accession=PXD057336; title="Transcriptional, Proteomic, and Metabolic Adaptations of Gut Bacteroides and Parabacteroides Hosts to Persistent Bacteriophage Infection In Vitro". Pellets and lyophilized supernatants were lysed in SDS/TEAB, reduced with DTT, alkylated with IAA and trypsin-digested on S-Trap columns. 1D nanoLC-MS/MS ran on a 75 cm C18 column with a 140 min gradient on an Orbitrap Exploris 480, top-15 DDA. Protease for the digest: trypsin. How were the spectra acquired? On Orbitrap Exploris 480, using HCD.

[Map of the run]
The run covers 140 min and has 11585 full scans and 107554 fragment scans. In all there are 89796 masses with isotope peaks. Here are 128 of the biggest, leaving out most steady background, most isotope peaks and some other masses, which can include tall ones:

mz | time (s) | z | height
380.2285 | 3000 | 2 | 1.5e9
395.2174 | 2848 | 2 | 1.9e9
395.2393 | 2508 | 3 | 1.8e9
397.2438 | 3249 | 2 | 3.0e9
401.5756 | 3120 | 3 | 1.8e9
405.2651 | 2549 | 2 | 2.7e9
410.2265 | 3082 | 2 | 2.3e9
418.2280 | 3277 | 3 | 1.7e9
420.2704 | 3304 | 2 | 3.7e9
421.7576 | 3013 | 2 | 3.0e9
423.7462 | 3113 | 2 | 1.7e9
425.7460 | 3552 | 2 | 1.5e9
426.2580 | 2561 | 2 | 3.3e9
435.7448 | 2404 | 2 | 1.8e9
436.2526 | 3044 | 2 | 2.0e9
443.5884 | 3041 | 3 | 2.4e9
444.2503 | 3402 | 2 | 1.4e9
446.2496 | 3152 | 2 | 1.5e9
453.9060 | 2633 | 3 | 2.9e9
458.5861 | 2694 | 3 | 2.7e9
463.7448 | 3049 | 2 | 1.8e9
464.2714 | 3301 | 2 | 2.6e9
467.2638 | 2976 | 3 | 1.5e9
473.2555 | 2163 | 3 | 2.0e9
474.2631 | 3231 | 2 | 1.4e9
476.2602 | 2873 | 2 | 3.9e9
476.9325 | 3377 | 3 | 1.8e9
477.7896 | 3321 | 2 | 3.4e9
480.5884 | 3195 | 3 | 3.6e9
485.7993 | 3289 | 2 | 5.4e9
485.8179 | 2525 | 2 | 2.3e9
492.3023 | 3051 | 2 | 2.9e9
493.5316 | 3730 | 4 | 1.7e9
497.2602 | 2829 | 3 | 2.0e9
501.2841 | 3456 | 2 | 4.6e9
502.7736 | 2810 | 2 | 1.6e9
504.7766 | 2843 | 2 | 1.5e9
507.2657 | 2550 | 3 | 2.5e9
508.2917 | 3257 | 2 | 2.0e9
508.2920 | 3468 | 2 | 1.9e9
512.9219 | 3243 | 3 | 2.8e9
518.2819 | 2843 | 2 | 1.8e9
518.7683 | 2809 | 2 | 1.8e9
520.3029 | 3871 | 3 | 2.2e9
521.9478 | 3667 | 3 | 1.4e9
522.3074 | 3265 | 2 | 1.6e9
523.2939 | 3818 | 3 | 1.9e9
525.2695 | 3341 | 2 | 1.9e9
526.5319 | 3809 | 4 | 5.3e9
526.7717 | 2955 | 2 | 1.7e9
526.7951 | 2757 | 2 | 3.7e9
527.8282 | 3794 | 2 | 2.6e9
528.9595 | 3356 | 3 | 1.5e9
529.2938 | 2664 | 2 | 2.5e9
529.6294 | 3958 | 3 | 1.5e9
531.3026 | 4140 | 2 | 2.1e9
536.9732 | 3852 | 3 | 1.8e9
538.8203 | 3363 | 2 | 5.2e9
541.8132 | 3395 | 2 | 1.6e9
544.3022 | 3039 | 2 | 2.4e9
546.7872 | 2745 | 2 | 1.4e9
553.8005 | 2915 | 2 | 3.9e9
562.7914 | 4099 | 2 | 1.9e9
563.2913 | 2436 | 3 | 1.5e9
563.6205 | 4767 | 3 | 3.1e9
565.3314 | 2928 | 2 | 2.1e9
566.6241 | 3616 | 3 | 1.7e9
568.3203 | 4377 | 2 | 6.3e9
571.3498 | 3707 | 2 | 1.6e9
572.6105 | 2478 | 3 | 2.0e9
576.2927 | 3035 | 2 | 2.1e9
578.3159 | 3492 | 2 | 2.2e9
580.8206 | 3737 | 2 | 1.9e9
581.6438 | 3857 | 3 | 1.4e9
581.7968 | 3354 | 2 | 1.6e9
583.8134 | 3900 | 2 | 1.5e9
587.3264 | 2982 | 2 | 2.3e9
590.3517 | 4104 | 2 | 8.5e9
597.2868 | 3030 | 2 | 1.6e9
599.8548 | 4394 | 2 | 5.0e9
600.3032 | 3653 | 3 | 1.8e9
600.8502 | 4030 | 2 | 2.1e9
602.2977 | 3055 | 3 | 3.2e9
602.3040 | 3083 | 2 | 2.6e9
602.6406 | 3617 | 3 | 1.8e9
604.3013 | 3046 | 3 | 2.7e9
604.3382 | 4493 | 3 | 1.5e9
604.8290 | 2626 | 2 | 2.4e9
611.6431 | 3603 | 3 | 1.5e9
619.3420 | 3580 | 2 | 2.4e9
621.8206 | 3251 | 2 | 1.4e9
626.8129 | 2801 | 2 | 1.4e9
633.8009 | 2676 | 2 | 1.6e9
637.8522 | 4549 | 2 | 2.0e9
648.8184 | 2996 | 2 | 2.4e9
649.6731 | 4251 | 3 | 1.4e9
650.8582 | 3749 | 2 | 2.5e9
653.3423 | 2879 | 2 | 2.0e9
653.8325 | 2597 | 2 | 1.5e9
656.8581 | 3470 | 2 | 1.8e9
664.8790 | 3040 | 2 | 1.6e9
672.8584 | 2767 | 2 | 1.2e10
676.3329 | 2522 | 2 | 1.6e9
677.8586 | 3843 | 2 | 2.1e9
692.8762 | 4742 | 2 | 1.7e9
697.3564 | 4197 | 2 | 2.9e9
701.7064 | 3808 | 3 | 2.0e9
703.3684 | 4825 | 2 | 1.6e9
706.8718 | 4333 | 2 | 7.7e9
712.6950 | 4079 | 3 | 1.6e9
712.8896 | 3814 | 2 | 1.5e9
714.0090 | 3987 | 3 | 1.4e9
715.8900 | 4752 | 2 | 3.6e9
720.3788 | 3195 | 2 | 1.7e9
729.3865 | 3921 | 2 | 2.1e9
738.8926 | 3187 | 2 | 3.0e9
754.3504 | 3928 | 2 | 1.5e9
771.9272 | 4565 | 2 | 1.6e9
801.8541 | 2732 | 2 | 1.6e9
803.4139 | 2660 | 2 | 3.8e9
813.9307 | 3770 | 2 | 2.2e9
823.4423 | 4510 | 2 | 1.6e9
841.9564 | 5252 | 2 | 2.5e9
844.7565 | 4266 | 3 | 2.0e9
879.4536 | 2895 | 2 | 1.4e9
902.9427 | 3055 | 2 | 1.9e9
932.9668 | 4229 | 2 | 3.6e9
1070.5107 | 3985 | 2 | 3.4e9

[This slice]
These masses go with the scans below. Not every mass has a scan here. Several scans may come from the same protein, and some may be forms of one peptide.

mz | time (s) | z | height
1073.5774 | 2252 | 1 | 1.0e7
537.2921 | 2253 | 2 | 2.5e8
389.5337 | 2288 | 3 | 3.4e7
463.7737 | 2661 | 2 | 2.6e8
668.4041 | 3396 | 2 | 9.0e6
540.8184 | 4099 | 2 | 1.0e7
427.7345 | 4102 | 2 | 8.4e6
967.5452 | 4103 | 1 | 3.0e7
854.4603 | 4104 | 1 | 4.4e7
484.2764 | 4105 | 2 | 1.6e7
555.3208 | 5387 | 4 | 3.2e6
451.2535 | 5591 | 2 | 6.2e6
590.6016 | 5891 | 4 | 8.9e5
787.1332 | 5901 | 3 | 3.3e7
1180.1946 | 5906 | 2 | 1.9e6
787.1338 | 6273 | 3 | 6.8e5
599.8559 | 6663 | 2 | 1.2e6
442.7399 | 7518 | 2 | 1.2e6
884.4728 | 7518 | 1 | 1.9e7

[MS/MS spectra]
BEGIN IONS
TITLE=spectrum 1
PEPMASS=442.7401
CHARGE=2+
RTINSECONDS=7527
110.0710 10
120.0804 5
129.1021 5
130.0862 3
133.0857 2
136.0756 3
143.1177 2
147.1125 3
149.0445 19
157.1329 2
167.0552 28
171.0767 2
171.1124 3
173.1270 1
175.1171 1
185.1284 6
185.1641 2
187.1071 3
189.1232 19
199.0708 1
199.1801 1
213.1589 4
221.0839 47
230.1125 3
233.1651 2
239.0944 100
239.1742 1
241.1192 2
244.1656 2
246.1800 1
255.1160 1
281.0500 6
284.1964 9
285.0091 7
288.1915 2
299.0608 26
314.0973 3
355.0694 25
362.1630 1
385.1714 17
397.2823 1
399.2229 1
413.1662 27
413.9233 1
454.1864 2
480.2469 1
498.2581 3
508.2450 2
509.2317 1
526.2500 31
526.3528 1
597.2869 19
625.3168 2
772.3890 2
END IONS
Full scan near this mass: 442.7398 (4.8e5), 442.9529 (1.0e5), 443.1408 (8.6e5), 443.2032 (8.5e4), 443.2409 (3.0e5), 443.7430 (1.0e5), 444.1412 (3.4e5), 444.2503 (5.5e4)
Top candidate: [Gln->pyro-Glu]-QSDVLAVLG, probability 99%
Peak labels: {"a2": 171.0767, "y2-H2O": 171.1124, "y2": 189.1232, "b2": 199.0708, "internal VLA": 284.1964, "y3": 288.1915, "b3": 314.0973, "a4": 385.1714, "internal LAVL": 397.2823, "internal DVLA": 399.2229, "b4": 413.1662, "a5": 498.2581, "b5-H2O": 508.2450, "b5": 526.2500, "b6": 597.2869}

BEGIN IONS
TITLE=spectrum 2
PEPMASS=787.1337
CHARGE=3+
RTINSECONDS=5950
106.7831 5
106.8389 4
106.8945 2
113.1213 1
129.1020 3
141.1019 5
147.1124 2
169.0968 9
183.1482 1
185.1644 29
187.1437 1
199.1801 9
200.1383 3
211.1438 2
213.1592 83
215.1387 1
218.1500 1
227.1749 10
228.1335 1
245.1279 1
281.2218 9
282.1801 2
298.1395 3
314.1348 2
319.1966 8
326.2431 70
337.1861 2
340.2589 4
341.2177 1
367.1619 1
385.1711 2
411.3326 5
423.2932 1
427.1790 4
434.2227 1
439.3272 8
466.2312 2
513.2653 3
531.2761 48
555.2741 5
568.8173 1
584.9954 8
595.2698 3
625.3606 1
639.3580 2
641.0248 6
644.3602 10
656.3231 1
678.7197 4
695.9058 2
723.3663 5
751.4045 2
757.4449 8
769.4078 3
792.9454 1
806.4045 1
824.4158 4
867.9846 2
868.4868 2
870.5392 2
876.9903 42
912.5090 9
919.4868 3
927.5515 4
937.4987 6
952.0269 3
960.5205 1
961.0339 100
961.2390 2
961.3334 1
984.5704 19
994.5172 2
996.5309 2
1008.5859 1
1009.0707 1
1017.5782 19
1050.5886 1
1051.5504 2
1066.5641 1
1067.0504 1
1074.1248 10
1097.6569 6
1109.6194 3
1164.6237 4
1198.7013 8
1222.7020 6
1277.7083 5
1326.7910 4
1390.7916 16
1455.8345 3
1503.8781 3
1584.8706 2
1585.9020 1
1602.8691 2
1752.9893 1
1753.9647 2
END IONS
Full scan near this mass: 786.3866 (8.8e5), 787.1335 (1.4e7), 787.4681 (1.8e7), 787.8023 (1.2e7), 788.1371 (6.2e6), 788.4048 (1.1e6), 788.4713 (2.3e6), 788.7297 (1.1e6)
Top candidate: VLILPAPAEEKTIGGIIIPDTAK, probability 99%
Peak labels: {"y1-H2O": 129.1020, "internal PA-CO": 141.1019, "y1": 147.1124, "internal PA": 169.0968, "internal LP-CO": 183.1482, "a2": 185.1644, "internal TI-CO": 187.1437, "internal LI-CO": 199.1801, "y2-H2O": 200.1383, "internal LP": 211.1438, "b2": 213.1592, "internal TI": 215.1387, "y2": 218.1500, "internal LI": 227.1749, "internal IGG": 228.1335, "internal LPA": 282.1801, "internal PAE": 298.1395, "internal PDT": 314.1348, "y3": 319.1966, "b3": 326.2431, "internal PAPA": 337.1861, "internal LIL": 340.2589, "internal IGGI": 341.2177, "internal PDTA": 385.1711, "a4": 411.3326, "internal PAEE": 427.1790, "y4": 434.2227, "b4": 439.3272, "internal PAPAE": 466.2312, "y5-H2O": 513.2653, "y5": 531.2761, "internal PAEEK": 555.2741, "internal PAPAEE": 595.2698, "y6": 644.3602, "internal PAEEKT": 656.3231, "y20^3": 678.7197, "y7": 757.4449, "y15^2": 792.9454, "y17-H2O^2": 867.9846, "y17-H2O^2 isotope": 868.4868, "y17^2": 876.9903, "y18^2": 912.5090, "y9": 927.5515, "y19-H2O^2": 952.0269, "y19^2": 961.0339, "y10": 984.5704, "y20-NH3^2": 1009.0707, "y20^2": 1017.5782, "y21^2": 1074.1248, "y11": 1097.6569, "y12": 1198.7013, "y13": 1326.7910, "y14": 1455.8345, "y15": 1584.8706, "b16-NH3": 1585.9020}

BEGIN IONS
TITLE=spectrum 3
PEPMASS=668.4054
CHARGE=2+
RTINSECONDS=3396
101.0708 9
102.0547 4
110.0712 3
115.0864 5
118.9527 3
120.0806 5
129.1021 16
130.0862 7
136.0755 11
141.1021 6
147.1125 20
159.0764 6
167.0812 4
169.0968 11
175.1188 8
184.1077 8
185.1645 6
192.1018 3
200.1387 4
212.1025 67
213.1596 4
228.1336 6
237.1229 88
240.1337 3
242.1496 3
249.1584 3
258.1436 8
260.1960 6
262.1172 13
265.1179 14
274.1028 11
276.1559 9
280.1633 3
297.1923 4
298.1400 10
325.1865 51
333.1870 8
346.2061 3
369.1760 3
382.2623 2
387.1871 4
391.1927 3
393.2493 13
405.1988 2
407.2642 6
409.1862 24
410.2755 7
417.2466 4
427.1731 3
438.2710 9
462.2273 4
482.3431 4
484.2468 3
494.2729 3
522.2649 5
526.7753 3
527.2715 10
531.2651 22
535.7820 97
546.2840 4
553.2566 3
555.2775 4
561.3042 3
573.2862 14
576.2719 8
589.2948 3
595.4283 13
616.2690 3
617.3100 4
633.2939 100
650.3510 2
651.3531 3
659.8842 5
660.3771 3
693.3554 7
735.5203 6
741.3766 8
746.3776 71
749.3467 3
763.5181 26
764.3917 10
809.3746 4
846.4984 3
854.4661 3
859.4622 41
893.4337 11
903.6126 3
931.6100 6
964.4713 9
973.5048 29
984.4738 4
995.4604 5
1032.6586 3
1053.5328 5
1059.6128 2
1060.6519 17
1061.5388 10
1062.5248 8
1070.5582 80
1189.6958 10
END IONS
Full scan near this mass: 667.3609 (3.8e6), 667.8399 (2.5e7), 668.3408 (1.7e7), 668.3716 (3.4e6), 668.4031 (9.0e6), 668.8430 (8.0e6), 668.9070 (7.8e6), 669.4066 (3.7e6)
Top candidate: RVLILPAPAEEK, probability 80%
Peak labels: {"immonium E": 102.0547, "y1-H2O": 129.1021, "y1-NH3": 130.0862, "y1": 147.1125, "y2-H2O": 258.1436, "y2": 276.1559, "b7^2": 382.2623, "y3-H2O": 387.1871, "y3": 405.1988, "b4": 482.3431, "y5-H2O": 555.2775, "y5": 573.2862, "b5": 595.4283, "parent-NH3^2": 659.8842, "a7": 735.5203, "y7": 741.3766, "b7": 763.5181, "y8": 854.4661, "a9": 903.6126, "b9": 931.6100, "a10": 1032.6586, "b10": 1060.6519, "b11": 1189.6958}

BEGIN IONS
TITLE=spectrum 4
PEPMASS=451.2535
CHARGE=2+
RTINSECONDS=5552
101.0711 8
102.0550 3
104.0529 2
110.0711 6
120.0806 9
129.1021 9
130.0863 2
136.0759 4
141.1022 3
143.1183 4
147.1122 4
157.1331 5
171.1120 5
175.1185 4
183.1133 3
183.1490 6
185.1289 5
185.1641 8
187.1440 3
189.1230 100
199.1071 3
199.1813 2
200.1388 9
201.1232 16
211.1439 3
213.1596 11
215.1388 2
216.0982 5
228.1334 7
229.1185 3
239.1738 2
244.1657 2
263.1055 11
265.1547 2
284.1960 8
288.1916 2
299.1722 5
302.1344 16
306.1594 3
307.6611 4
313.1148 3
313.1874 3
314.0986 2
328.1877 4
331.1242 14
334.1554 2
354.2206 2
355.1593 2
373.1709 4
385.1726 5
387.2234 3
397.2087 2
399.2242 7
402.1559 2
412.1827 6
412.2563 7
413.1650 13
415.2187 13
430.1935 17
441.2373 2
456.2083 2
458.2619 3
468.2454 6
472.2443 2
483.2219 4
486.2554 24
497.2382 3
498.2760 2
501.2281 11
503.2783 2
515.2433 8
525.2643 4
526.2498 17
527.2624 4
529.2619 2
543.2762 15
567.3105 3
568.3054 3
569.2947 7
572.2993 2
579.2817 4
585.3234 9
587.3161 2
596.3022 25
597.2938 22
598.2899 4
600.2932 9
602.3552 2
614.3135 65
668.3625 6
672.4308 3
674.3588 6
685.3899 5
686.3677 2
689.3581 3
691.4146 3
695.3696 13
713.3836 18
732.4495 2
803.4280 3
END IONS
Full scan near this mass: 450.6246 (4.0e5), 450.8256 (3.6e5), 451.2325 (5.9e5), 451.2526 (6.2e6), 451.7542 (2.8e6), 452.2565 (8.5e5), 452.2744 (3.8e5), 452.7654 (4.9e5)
Relative to scan 1, the neutral mass is about 17.03 Da heavier. Shared peaks include scan 1's y2 and y3. Moved by the same mass: that scan's b2 to 216.0982, b3 to 331.1242, b4 to 430.1935, b5 to 543.2762, b6 to 614.3135.
Top candidate: QSDVLAVLG, probability 99%
Peak labels: {"a1": 101.0711, "internal LA-CO": 157.1331, "y2-H2O": 171.1120, "internal LA": 185.1289, "internal VL-CO": 185.1641, "y2": 189.1230, "internal VL": 213.1596, "b2": 216.0982, "internal VLA": 284.1960, "y3": 288.1916, "internal SDV": 302.1344, "b3-H2O": 313.1148, "b3-NH3": 314.0986, "internal DVL": 328.1877, "b3": 331.1242, "internal DVLA": 399.2242, "b4-H2O": 412.1827, "b4-NH3": 413.1650, "internal SDVL": 415.2187, "b4": 430.1935, "b5-H2O": 525.2643, "b5-NH3": 526.2498, "b5": 543.2762, "b6-H2O": 596.3022, "b6": 614.3135, "a7": 685.3899, "b7-H2O": 695.3696, "b7": 713.3836}

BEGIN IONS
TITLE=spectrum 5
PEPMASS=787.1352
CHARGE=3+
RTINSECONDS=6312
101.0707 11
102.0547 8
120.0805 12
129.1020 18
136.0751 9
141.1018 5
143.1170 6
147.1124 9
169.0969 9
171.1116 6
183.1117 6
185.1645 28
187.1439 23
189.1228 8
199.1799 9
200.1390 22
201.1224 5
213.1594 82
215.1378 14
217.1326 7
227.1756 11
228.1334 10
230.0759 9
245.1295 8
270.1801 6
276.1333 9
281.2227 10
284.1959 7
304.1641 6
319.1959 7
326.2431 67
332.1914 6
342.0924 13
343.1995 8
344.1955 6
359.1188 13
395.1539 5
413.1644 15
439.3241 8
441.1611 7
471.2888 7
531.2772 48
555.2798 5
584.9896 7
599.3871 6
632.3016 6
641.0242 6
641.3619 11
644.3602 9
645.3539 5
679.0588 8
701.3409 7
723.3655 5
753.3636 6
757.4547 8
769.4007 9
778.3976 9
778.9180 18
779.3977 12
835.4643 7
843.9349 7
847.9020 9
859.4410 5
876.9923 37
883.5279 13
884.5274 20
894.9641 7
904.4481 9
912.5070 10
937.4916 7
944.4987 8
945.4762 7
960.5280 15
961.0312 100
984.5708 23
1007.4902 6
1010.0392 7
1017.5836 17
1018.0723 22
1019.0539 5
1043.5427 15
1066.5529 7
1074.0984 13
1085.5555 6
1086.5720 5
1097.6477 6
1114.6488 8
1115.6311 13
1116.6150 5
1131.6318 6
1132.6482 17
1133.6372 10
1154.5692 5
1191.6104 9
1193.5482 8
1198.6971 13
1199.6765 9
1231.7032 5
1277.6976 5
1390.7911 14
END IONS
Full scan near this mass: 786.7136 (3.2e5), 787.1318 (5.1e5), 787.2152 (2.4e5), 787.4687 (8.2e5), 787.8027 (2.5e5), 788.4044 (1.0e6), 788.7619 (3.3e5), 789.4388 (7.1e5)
Same precursor as scan 2, but 6 min later. Recurring here: that scan's y7, y10, y11, y12, y17^2, y18^2, y19^2 and y20^2.
Top candidate: VLILPAPAEEKTIGGIIIPDTAK, probability 99%
Peak labels: {"immonium E": 102.0547, "y1-H2O": 129.1020, "y1": 147.1124, "a2": 185.1645, "y2-H2O": 200.1390, "y2-NH3": 201.1224, "b2": 213.1594, "internal IGG": 228.1334, "internal GII": 284.1959, "y3": 319.1959, "b3": 326.2431, "b4": 439.3241, "y5": 531.2772, "internal PAEEK": 555.2798, "y6": 644.3602, "y7": 757.4547, "y17^2": 876.9923, "y18^2": 912.5070, "y19^2": 961.0312, "y10": 984.5708, "y20^2": 1017.5836, "y11": 1097.6477, "y12": 1198.6971}

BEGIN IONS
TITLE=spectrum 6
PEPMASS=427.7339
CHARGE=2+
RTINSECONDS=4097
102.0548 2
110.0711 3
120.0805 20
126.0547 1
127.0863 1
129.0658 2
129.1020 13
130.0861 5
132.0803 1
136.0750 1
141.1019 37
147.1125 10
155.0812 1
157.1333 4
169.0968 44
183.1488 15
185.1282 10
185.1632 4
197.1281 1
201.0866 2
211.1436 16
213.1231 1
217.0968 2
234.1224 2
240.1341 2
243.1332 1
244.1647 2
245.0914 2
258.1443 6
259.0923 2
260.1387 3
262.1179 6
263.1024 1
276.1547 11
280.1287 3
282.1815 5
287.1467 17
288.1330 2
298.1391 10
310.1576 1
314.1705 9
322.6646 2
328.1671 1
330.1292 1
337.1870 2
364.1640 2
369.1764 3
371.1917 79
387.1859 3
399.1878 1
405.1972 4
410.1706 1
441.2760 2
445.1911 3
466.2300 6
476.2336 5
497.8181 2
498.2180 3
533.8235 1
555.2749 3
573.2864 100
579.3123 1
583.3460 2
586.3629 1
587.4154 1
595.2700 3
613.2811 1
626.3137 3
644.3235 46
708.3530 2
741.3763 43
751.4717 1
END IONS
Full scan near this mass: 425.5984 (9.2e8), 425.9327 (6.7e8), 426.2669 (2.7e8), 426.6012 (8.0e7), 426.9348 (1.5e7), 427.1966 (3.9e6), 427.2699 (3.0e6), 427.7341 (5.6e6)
Top candidate: LPAPAEEK, probability 99%
Peak labels: {"immonium E": 102.0548, "y1-H2O": 129.1020, "y1-NH3": 130.0861, "internal PA-CO": 141.1019, "y1": 147.1125, "internal PA": 169.0968, "a2": 183.1488, "internal AE": 201.0866, "b2": 211.1436, "internal APA": 240.1341, "y2-H2O": 258.1443, "internal EE": 259.0923, "y2": 276.1547, "internal PAE-H2O": 280.1287, "b3": 282.1815, "y5^2": 287.1467, "internal PAE": 298.1391, "y6^2": 322.6646, "internal AEE": 330.1292, "internal PAPA": 337.1870, "internal APAE": 369.1764, "y7^2": 371.1917, "y3-H2O": 387.1859, "y3": 405.1972, "internal PAPAE": 466.2300, "y4": 476.2336, "y5-H2O": 555.2749, "y5": 573.2864, "b6": 579.3123, "internal PAPAEE": 595.2700, "y6-H2O": 626.3137, "y6": 644.3235, "b7": 708.3530, "y7": 741.3763}

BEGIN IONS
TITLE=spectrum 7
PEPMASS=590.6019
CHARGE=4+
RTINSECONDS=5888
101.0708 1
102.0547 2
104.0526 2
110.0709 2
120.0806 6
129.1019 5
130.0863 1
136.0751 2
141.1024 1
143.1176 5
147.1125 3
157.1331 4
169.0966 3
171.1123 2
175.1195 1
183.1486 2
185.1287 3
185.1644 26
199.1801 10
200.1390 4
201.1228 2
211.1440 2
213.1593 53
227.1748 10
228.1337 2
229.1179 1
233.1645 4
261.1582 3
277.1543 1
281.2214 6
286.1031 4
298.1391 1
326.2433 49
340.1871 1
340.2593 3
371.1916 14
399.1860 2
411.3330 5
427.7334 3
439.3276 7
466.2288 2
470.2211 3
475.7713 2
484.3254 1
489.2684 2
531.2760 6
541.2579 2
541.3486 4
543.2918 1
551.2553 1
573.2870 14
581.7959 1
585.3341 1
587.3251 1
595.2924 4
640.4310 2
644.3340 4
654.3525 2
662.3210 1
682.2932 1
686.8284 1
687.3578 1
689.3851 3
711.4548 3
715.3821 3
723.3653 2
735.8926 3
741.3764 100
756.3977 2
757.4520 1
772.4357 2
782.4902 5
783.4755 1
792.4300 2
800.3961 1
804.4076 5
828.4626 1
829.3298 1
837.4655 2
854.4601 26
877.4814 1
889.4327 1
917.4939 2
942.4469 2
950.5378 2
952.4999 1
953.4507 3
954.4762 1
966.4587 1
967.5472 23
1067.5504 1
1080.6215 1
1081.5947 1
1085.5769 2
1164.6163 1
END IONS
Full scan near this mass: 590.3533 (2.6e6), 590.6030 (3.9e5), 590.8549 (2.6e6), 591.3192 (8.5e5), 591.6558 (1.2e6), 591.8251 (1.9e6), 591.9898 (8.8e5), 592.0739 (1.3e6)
The same neutral mass as scan 2, in a different charge state. The peaks in common include that scan's b2, b3, b4, y1 and y5.
Top candidate: VLILPAPAEEKTIGGIIIPDTAK, probability 90%
Peak labels: {"immonium E": 102.0547, "y1-H2O": 129.1019, "y1-NH3": 130.0863, "y1": 147.1125, "a2": 185.1644, "y2-H2O": 200.1390, "y2-NH3": 201.1228, "b2": 213.1593, "internal IGG": 228.1337, "internal PAE": 298.1391, "b3": 326.2433, "internal LIL": 340.2593, "a4": 411.3330, "b4": 439.3276, "internal PAPAE": 466.2288, "y5": 531.2760, "y16^2": 828.4626, "y10-NH3": 967.5472, "y11-NH3": 1080.6215}
Probable co-eluting peptide: IFPIESPAIDSIEVNK (3+), giving b2 261.1582, y4 489.2684, y6 689.3851, y7 804.4076, y8 917.4939, y10 1085.5769

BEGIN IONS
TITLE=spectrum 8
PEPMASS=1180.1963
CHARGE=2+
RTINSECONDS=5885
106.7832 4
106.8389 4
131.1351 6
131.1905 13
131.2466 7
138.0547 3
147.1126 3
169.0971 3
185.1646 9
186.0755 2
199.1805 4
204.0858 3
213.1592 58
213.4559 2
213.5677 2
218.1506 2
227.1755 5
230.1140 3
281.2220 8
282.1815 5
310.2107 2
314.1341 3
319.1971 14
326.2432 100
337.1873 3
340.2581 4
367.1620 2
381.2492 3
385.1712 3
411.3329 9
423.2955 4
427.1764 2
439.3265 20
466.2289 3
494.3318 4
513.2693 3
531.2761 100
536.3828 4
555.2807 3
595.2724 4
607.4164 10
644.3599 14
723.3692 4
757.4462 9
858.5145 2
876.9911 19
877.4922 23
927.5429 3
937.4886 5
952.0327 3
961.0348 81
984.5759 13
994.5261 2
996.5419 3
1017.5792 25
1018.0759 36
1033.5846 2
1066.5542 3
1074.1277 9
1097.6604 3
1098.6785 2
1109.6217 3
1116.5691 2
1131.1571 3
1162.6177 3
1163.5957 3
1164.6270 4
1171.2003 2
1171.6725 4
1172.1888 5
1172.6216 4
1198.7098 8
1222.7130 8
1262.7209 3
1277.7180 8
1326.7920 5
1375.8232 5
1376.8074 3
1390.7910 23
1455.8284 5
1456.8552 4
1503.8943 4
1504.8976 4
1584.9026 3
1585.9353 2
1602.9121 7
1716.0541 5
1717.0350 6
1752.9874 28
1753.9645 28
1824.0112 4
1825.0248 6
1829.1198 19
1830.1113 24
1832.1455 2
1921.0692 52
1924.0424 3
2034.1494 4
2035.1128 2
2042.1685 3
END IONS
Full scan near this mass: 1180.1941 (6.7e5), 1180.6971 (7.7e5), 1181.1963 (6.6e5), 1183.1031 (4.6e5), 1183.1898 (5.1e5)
The same neutral mass as scan 7, at another charge and at about the same time. Shared peaks include scan 7's b2, b3, b4, y1 and y5.
Top candidate: VLILPAPAEEKTIGGIIIPDTAK, probability 99%
Peak labels: {"y1": 147.1126, "internal PA": 169.0971, "a2": 185.1646, "internal LI-CO": 199.1805, "b2": 213.1592, "y2": 218.1506, "internal LI": 227.1755, "internal LPA": 282.1815, "internal PDT": 314.1341, "y3": 319.1971, "b3": 326.2432, "internal PAPA": 337.1873, "internal LIL": 340.2581, "internal PDTA": 385.1712, "a4": 411.3329, "b4": 439.3265, "internal PAPAE": 466.2289, "y5-H2O": 513.2693, "y5": 531.2761, "b5": 536.3828, "internal PAEEK": 555.2807, "internal PAPAEE": 595.2724, "b6": 607.4164, "y6": 644.3599, "y7": 757.4462, "b17^2": 858.5145, "y17^2": 876.9911, "y17^2 isotope": 877.4922, "y9": 927.5429, "y19-H2O^2": 952.0327, "y19^2": 961.0348, "y10": 984.5759, "y20^2": 1017.5792, "y20^2 isotope": 1018.0759, "b10": 1033.5846, "y21^2": 1074.1277, "y11": 1097.6604, "parent-H2O^2": 1171.2003, "parent-NH3^2": 1171.6725, "y12": 1198.7098, "b12": 1262.7209, "y13": 1326.7920, "b13": 1375.8232, "y14": 1455.8284, "y15": 1584.9026, "b16-NH3": 1585.9353, "b17": 1716.0541, "y17": 1752.9874, "y18": 1824.0112, "y18 isotope": 1825.0248, "b18": 1829.1198, "b18 isotope": 1830.1113, "y19": 1921.0692, "y20": 2034.1494}

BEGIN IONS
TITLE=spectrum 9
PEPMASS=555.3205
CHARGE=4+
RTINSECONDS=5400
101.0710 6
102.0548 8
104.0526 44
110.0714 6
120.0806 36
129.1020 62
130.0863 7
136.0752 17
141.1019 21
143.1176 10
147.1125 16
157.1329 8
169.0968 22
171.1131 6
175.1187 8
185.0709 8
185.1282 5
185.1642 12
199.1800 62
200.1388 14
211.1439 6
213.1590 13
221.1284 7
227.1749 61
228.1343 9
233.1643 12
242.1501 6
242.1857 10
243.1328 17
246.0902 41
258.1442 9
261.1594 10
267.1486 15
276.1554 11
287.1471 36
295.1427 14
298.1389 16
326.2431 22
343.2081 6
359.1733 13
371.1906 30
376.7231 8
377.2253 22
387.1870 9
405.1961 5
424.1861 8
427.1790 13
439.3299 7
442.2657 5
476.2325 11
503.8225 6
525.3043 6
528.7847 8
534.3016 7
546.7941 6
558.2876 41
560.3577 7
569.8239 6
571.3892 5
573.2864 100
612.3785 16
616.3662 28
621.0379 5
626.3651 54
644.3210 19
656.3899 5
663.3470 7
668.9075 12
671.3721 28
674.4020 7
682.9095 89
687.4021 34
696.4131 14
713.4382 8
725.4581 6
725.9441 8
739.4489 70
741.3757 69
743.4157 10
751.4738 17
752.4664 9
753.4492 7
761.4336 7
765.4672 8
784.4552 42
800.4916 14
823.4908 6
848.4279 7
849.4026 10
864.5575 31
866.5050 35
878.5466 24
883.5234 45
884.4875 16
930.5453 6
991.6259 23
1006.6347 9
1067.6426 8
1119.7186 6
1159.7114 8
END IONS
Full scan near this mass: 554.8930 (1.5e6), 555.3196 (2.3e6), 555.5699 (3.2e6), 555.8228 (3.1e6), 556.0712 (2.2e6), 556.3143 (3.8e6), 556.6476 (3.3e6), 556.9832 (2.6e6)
Compared with scan 6, this peptide measures about 1363.80 Da heavier. Recurring here: that scan's y2, y3, y4, y5, y5^2, y6, y7 and y7^2.
Top candidate: MNIKPLADRVLILPAPAEEK, probability 99%
Peak labels: {"immonium E": 102.0548, "immonium M": 104.0526, "y1-H2O": 129.1020, "y1-NH3": 130.0863, "y1": 147.1125, "b2": 246.0902, "y2-H2O": 258.1442, "y2": 276.1554, "y5^2": 287.1471, "internal PAE": 298.1389, "b3": 359.1733, "y7^2": 371.1906, "y3-H2O": 387.1870, "y3": 405.1961, "internal PAEE": 427.1790, "y4": 476.2325, "b10^2": 569.8239, "y5": 573.2864, "b11^2": 626.3651, "y6": 644.3210, "b12-NH3^2": 674.4020, "b12^2": 682.9095, "y19^3": 696.4131, "b13^2": 739.4489, "y7": 741.3757, "y14^2": 761.4336, "b15^2": 823.4908, "y16^2": 866.5050, "y17^2": 930.5453}
Probable co-eluting peptide: LLVILPEANK (2+), giving b2 227.1749, b3 326.2431, b4 439.3299, y5 558.2876, y6 671.3721, y7 784.4552, y8 883.5234

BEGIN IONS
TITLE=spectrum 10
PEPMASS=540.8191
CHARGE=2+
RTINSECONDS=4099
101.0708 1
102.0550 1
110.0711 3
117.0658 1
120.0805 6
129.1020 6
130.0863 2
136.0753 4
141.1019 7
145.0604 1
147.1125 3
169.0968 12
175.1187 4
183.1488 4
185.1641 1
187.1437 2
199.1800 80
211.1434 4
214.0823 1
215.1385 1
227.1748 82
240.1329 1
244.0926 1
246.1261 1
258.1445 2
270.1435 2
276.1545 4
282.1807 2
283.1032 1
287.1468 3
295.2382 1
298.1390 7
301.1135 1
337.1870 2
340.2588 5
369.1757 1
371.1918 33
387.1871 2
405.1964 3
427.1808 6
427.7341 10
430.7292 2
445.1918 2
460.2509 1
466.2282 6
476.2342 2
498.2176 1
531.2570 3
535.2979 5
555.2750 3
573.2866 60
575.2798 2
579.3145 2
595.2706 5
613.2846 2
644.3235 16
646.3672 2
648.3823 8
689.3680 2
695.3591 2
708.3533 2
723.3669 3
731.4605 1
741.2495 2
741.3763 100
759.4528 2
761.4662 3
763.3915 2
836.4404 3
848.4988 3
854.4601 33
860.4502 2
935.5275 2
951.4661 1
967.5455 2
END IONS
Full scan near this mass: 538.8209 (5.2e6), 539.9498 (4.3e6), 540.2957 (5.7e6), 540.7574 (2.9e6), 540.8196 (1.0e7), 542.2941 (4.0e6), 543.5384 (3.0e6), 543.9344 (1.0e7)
Relative to scan 6, this peptide measures about 226.17 Da heavier. The peaks in common include that scan's y2, y3, y4, y5, y5^2, y6, y7 and y7^2.
Top candidate: LILPAPAEEK, probability 99%
Peak labels: {"immonium E": 102.0550, "y1-H2O": 129.1020, "y1-NH3": 130.0863, "internal PA-CO": 141.1019, "y1": 147.1125, "internal PA": 169.0968, "internal LP-CO": 183.1488, "a2": 199.1800, "internal LP": 211.1434, "b2": 227.1748, "internal APA": 240.1329, "y2-H2O": 258.1445, "y2": 276.1545, "internal LPA": 282.1807, "y5^2": 287.1468, "internal PAE": 298.1390, "internal PAPA": 337.1870, "b3": 340.2588, "internal APAE": 369.1757, "y7^2": 371.1918, "y3-H2O": 387.1871, "y3": 405.1964, "internal PAEE": 427.1808, "y8^2": 427.7341, "internal PAPAE": 466.2282, "y4": 476.2342, "y5-H2O": 555.2750, "y5": 573.2866, "internal PAPAEE": 595.2706, "y6": 644.3235, "y7-H2O": 723.3669, "y7": 741.3763, "y8": 854.4601, "y9": 967.5455}

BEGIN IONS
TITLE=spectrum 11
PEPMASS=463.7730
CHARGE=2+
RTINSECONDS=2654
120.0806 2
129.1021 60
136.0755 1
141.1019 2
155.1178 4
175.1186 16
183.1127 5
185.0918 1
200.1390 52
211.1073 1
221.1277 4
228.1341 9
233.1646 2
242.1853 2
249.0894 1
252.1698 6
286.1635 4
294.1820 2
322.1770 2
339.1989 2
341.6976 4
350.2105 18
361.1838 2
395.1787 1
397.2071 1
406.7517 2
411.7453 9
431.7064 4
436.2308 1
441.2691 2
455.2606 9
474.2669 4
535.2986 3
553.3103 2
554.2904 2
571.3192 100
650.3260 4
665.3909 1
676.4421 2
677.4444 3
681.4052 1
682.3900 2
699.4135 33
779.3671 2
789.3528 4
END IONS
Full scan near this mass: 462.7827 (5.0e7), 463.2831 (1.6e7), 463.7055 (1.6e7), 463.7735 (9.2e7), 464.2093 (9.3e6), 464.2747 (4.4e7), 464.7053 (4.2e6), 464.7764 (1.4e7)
Top candidate: NIKPLADR, probability 99%
Peak labels: {"y1": 175.1186, "a2": 200.1390, "b2-NH3": 211.1073, "b2": 228.1341, "internal IK": 242.1853, "y5^2": 286.1635, "b3-NH3": 339.1989, "y6-NH3^2": 341.6976, "y6^2": 350.2105, "y3": 361.1838, "internal PLAD": 397.2071, "y7^2": 406.7517, "parent-NH3^2": 455.2606, "y4": 474.2669, "y5-H2O": 553.3103, "y5-NH3": 554.2904, "y5": 571.3192, "y6-H2O": 681.4052, "y6-NH3": 682.3900, "y6": 699.4135}
Probable co-eluting peptide: M[Oxidation]EDVNFR (2+), giving y3 436.2308, y4 535.2986, y5 650.3260, y6 779.3671

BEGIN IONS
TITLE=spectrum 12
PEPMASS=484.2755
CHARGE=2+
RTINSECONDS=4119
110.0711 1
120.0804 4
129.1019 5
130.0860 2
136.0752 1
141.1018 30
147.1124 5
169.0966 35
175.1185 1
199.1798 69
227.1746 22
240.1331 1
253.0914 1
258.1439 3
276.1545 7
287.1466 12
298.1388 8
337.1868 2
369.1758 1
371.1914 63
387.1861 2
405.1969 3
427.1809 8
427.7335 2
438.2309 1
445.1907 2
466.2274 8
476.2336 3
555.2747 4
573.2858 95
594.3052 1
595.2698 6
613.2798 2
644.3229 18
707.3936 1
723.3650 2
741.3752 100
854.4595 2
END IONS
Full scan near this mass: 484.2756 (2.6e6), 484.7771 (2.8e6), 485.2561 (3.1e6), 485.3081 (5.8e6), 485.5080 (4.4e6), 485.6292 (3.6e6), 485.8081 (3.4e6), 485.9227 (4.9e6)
Compared with scan 6, the neutral mass is about 113.08 Da heavier. Recurring here: that scan's y2, y3, y4, y5, y5^2, y6, y7 and y7^2.
Top candidate: ILPAPAEEK, probability 99%
Peak labels: {"y1-H2O": 129.1019, "y1-NH3": 130.0860, "internal PA-CO": 141.1018, "y1": 147.1124, "internal PA": 169.0966, "a2": 199.1798, "b2": 227.1746, "internal APA": 240.1331, "y2-H2O": 258.1439, "y2": 276.1545, "y5^2": 287.1466, "internal PAE": 298.1388, "internal PAPA": 337.1868, "internal APAE": 369.1758, "y7^2": 371.1914, "y3-H2O": 387.1861, "y3": 405.1969, "internal PAEE": 427.1809, "y8^2": 427.7335, "internal PAPAE": 466.2274, "y4": 476.2336, "y5-H2O": 555.2747, "y5": 573.2858, "internal PAPAEE": 595.2698, "y6": 644.3229, "y7-H2O": 723.3650, "y7": 741.3752, "y8": 854.4595}

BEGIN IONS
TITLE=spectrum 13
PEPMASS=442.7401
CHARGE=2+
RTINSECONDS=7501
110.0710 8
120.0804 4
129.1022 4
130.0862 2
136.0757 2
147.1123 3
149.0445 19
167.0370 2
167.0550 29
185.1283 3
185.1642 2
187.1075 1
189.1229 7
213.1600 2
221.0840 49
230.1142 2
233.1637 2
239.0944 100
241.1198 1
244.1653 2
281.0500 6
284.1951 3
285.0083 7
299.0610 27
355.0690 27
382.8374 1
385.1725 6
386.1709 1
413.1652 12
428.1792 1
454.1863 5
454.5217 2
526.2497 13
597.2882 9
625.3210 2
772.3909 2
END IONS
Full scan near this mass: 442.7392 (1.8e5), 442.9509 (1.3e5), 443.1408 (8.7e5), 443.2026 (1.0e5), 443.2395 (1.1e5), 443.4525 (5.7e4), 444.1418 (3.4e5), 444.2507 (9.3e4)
The same precursor as scan 1 and at about the same time. The peaks in common include that scan's b4, b5, b6 and y2.
Top candidate: [Gln->pyro-Glu]-QSDVLAVLG, probability 90%
Peak labels: {"y2": 189.1229, "a4": 385.1725, "b4": 413.1652, "b5": 526.2497, "b6": 597.2882}

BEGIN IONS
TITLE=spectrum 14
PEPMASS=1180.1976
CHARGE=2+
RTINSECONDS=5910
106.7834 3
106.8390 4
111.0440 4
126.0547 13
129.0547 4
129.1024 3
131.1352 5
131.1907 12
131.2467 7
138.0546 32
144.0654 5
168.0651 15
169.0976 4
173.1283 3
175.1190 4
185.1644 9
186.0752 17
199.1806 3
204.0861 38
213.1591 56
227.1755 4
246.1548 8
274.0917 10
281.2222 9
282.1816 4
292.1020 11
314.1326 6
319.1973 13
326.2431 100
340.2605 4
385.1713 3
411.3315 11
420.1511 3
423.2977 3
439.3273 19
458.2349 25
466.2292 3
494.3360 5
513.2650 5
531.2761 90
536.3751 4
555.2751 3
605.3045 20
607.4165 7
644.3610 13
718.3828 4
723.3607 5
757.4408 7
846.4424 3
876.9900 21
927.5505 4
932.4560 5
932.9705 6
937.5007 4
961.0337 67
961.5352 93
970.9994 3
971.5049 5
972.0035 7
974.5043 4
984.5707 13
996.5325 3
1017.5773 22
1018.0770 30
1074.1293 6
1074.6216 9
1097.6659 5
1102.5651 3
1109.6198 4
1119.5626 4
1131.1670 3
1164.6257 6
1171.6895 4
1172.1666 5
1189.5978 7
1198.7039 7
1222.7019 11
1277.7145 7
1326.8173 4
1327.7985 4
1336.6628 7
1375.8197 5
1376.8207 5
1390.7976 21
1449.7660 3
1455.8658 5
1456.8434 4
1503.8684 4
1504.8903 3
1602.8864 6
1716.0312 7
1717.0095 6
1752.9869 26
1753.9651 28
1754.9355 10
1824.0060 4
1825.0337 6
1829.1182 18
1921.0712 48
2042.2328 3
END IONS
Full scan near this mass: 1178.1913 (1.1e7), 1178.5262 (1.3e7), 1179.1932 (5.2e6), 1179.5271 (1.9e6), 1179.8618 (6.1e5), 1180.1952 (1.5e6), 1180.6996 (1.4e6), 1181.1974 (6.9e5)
Same neutral mass as scan 2, in a different charge state. Shared peaks include that scan's y9, y10, y11, y12, y17^2, y19^2, y20^2 and y21^2.
Top candidate: VLILPAPAEEKTIGGIIIPDTAK, probability 99%
Peak labels: {"y1-H2O": 129.1024, "internal PA": 169.0976, "a2": 185.1644, "internal LI-CO": 199.1806, "b2": 213.1591, "internal LI": 227.1755, "internal LPA": 282.1816, "internal PDT": 314.1326, "y3": 319.1973, "b3": 326.2431, "internal LIL": 340.2605, "internal PDTA": 385.1713, "a4": 411.3315, "b4": 439.3273, "internal PAPAE": 466.2292, "y5-H2O": 513.2650, "y5": 531.2761, "b5": 536.3751, "internal PAEEK": 555.2751, "b6": 607.4165, "y6": 644.3610, "y7": 757.4408, "y17^2": 876.9900, "y9": 927.5505, "y19^2": 961.0337, "y19^2 isotope": 961.5352, "y10": 984.5707, "y20^2": 1017.5773, "y20^2 isotope": 1018.0770, "y21^2": 1074.1293, "y21^2 isotope": 1074.6216, "y11": 1097.6659, "parent-NH3^2": 1171.6895, "y12": 1198.7039, "b13": 1375.8197, "b13 isotope": 1376.8207, "b17": 1716.0312, "y17": 1752.9869, "y18": 1824.0060, "b18": 1829.1182, "y19": 1921.0712}

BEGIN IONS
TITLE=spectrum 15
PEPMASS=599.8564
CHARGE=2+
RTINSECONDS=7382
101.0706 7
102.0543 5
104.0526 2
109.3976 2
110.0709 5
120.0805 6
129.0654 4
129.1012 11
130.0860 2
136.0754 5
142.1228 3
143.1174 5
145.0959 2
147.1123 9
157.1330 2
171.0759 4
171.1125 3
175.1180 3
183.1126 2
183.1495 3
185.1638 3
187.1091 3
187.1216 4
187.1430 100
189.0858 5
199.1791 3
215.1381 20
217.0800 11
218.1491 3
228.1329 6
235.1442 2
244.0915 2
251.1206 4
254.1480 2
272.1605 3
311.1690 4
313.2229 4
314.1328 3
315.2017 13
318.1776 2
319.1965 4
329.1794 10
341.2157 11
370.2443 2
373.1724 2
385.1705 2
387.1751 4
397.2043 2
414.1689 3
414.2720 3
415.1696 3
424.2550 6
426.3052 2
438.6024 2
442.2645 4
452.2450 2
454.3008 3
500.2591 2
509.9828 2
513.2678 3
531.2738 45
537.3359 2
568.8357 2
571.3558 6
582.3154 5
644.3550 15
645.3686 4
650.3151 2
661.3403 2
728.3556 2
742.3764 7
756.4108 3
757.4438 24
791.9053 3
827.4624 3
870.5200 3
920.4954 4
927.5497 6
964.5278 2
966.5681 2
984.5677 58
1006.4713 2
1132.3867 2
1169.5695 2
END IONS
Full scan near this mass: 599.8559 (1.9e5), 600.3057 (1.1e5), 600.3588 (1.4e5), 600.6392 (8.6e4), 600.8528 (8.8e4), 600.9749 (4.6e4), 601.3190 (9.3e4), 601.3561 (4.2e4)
Against scan 8, this peptide measures about 1160.68 Da lighter. Recurring here: scan 8's y1, y2, y3, y5, y6, y7, y9 and y10. Moved by the same mass: that scan's b13 to 215.1381 (b2 here).
Top candidate: TIGGIIIPDTAK, probability 99%
Peak labels: {"y1-H2O": 129.1012, "y1-NH3": 130.0860, "internal IG-CO": 143.1174, "y1": 147.1123, "internal IG": 171.1125, "a2": 187.1430, "internal DT-CO": 189.0858, "b2": 215.1381, "internal DT": 217.0800, "y2": 218.1491, "internal IGG": 228.1329, "b3-H2O": 254.1480, "b3": 272.1605, "b4-H2O": 311.1690, "internal PDT": 314.1328, "y3": 319.1965, "b4": 329.1794, "internal IGGI": 341.2157, "internal PDTA": 385.1705, "a5": 414.2720, "b5-H2O": 424.2550, "b5": 442.2645, "y5-H2O": 513.2678, "y5": 531.2738, "b6-H2O": 537.3359, "y6": 644.3550, "y7": 757.4438, "y8": 870.5200, "y9": 927.5497, "y10-H2O": 966.5681, "y10": 984.5677}

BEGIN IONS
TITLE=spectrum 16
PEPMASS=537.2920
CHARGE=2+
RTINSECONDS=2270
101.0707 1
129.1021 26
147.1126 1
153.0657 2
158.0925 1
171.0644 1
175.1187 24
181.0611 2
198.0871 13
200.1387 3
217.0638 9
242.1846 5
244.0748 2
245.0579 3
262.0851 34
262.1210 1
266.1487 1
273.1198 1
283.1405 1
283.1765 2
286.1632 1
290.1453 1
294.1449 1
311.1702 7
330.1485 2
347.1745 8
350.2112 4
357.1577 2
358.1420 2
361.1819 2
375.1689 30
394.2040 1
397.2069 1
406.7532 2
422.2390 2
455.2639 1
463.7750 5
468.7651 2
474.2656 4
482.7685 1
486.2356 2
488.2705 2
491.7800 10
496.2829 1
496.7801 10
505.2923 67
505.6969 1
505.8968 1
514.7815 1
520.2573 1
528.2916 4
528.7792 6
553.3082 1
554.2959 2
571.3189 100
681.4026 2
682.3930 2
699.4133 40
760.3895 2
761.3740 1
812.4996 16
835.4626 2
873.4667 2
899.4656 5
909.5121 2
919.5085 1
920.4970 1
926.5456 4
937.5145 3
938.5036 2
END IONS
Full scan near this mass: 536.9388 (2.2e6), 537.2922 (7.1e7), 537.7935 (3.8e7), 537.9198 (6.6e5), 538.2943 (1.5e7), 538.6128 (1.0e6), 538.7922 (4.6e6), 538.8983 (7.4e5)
Against scan 11, the neutral mass is about 147.04 Da heavier. The peaks in common include scan 11's y1, y3, y4, y5, y5^2, y6, y6^2 and y7^2. Moved by the same mass: that scan's b2 to 375.1689 (b3 here).
Top candidate: M[Oxidation]NIKPLADR, probability 99%
Peak labels: {"y1-NH3": 158.0925, "y1": 175.1187, "b2-CH4SO": 198.0871, "internal IK": 242.1846, "b2-H2O": 244.0748, "b2-NH3": 245.0579, "b2": 262.0851, "y2-NH3": 273.1198, "y5^2": 286.1632, "y2": 290.1453, "b3-CH4SO": 311.1702, "a3": 347.1745, "y6^2": 350.2112, "b3-H2O": 357.1577, "b3-NH3": 358.1420, "y3": 361.1819, "b3": 375.1689, "internal PLAD": 397.2069, "y7^2": 406.7532, "y8-NH3^2": 455.2639, "y8^2": 463.7750, "y4": 474.2656, "b4-NH3": 486.2356, "parent-CH4SO^2": 505.2923, "parent-H2O^2": 528.2916, "parent-NH3^2": 528.7792, "y5-H2O": 553.3082, "y5-NH3": 554.2959, "y5": 571.3189, "y6-H2O": 681.4026, "y6-NH3": 682.3930, "y6": 699.4133, "y7": 812.4996, "b8-CH4SO": 835.4626, "b8": 899.4656, "y8-NH3": 909.5121, "y8": 926.5456}

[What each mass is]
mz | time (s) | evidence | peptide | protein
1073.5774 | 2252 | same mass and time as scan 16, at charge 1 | M[Oxidation]NIKPLADR | groES
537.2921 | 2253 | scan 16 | M[Oxidation]NIKPLADR | groES
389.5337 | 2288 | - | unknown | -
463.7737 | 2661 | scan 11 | NIKPLADR | groES
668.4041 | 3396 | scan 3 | RVLILPAPAEEK (uncertain) | groES, if the peptide is right
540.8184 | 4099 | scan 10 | LILPAPAEEK | groES
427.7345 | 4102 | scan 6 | LPAPAEEK | groES
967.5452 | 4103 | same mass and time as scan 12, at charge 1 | ILPAPAEEK | groES
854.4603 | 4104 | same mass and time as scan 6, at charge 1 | LPAPAEEK | groES
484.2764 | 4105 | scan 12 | ILPAPAEEK | groES
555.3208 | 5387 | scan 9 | MNIKPLADRVLILPAPAEEK | groES
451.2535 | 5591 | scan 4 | QSDVLAVLG | a variant or close relative of groES
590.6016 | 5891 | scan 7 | VLILPAPAEEKTIGGIIIPDTAK | groES
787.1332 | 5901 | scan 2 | VLILPAPAEEKTIGGIIIPDTAK | groES
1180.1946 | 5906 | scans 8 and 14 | VLILPAPAEEKTIGGIIIPDTAK | groES
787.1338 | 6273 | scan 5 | VLILPAPAEEKTIGGIIIPDTAK | groES
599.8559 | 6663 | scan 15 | TIGGIIIPDTAK | groES
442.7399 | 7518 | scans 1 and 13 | [Gln->pyro-Glu]-QSDVLAVLG | a variant or close relative of groES
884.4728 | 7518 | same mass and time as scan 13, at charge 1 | [Gln->pyro-Glu]-QSDVLAVLG | a variant or close relative of groES

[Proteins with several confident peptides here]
- Scans 1, 2, 4, 5, 6, 7, 8, 9, 10, 11, 12, 13, 14, 15 and 16: 9 peptides of Co-chaperonin GroES (groES, Q8A6P7, Bacteroides thetaiotaomicron) or of its close relatives. Scan 3 may belong here too.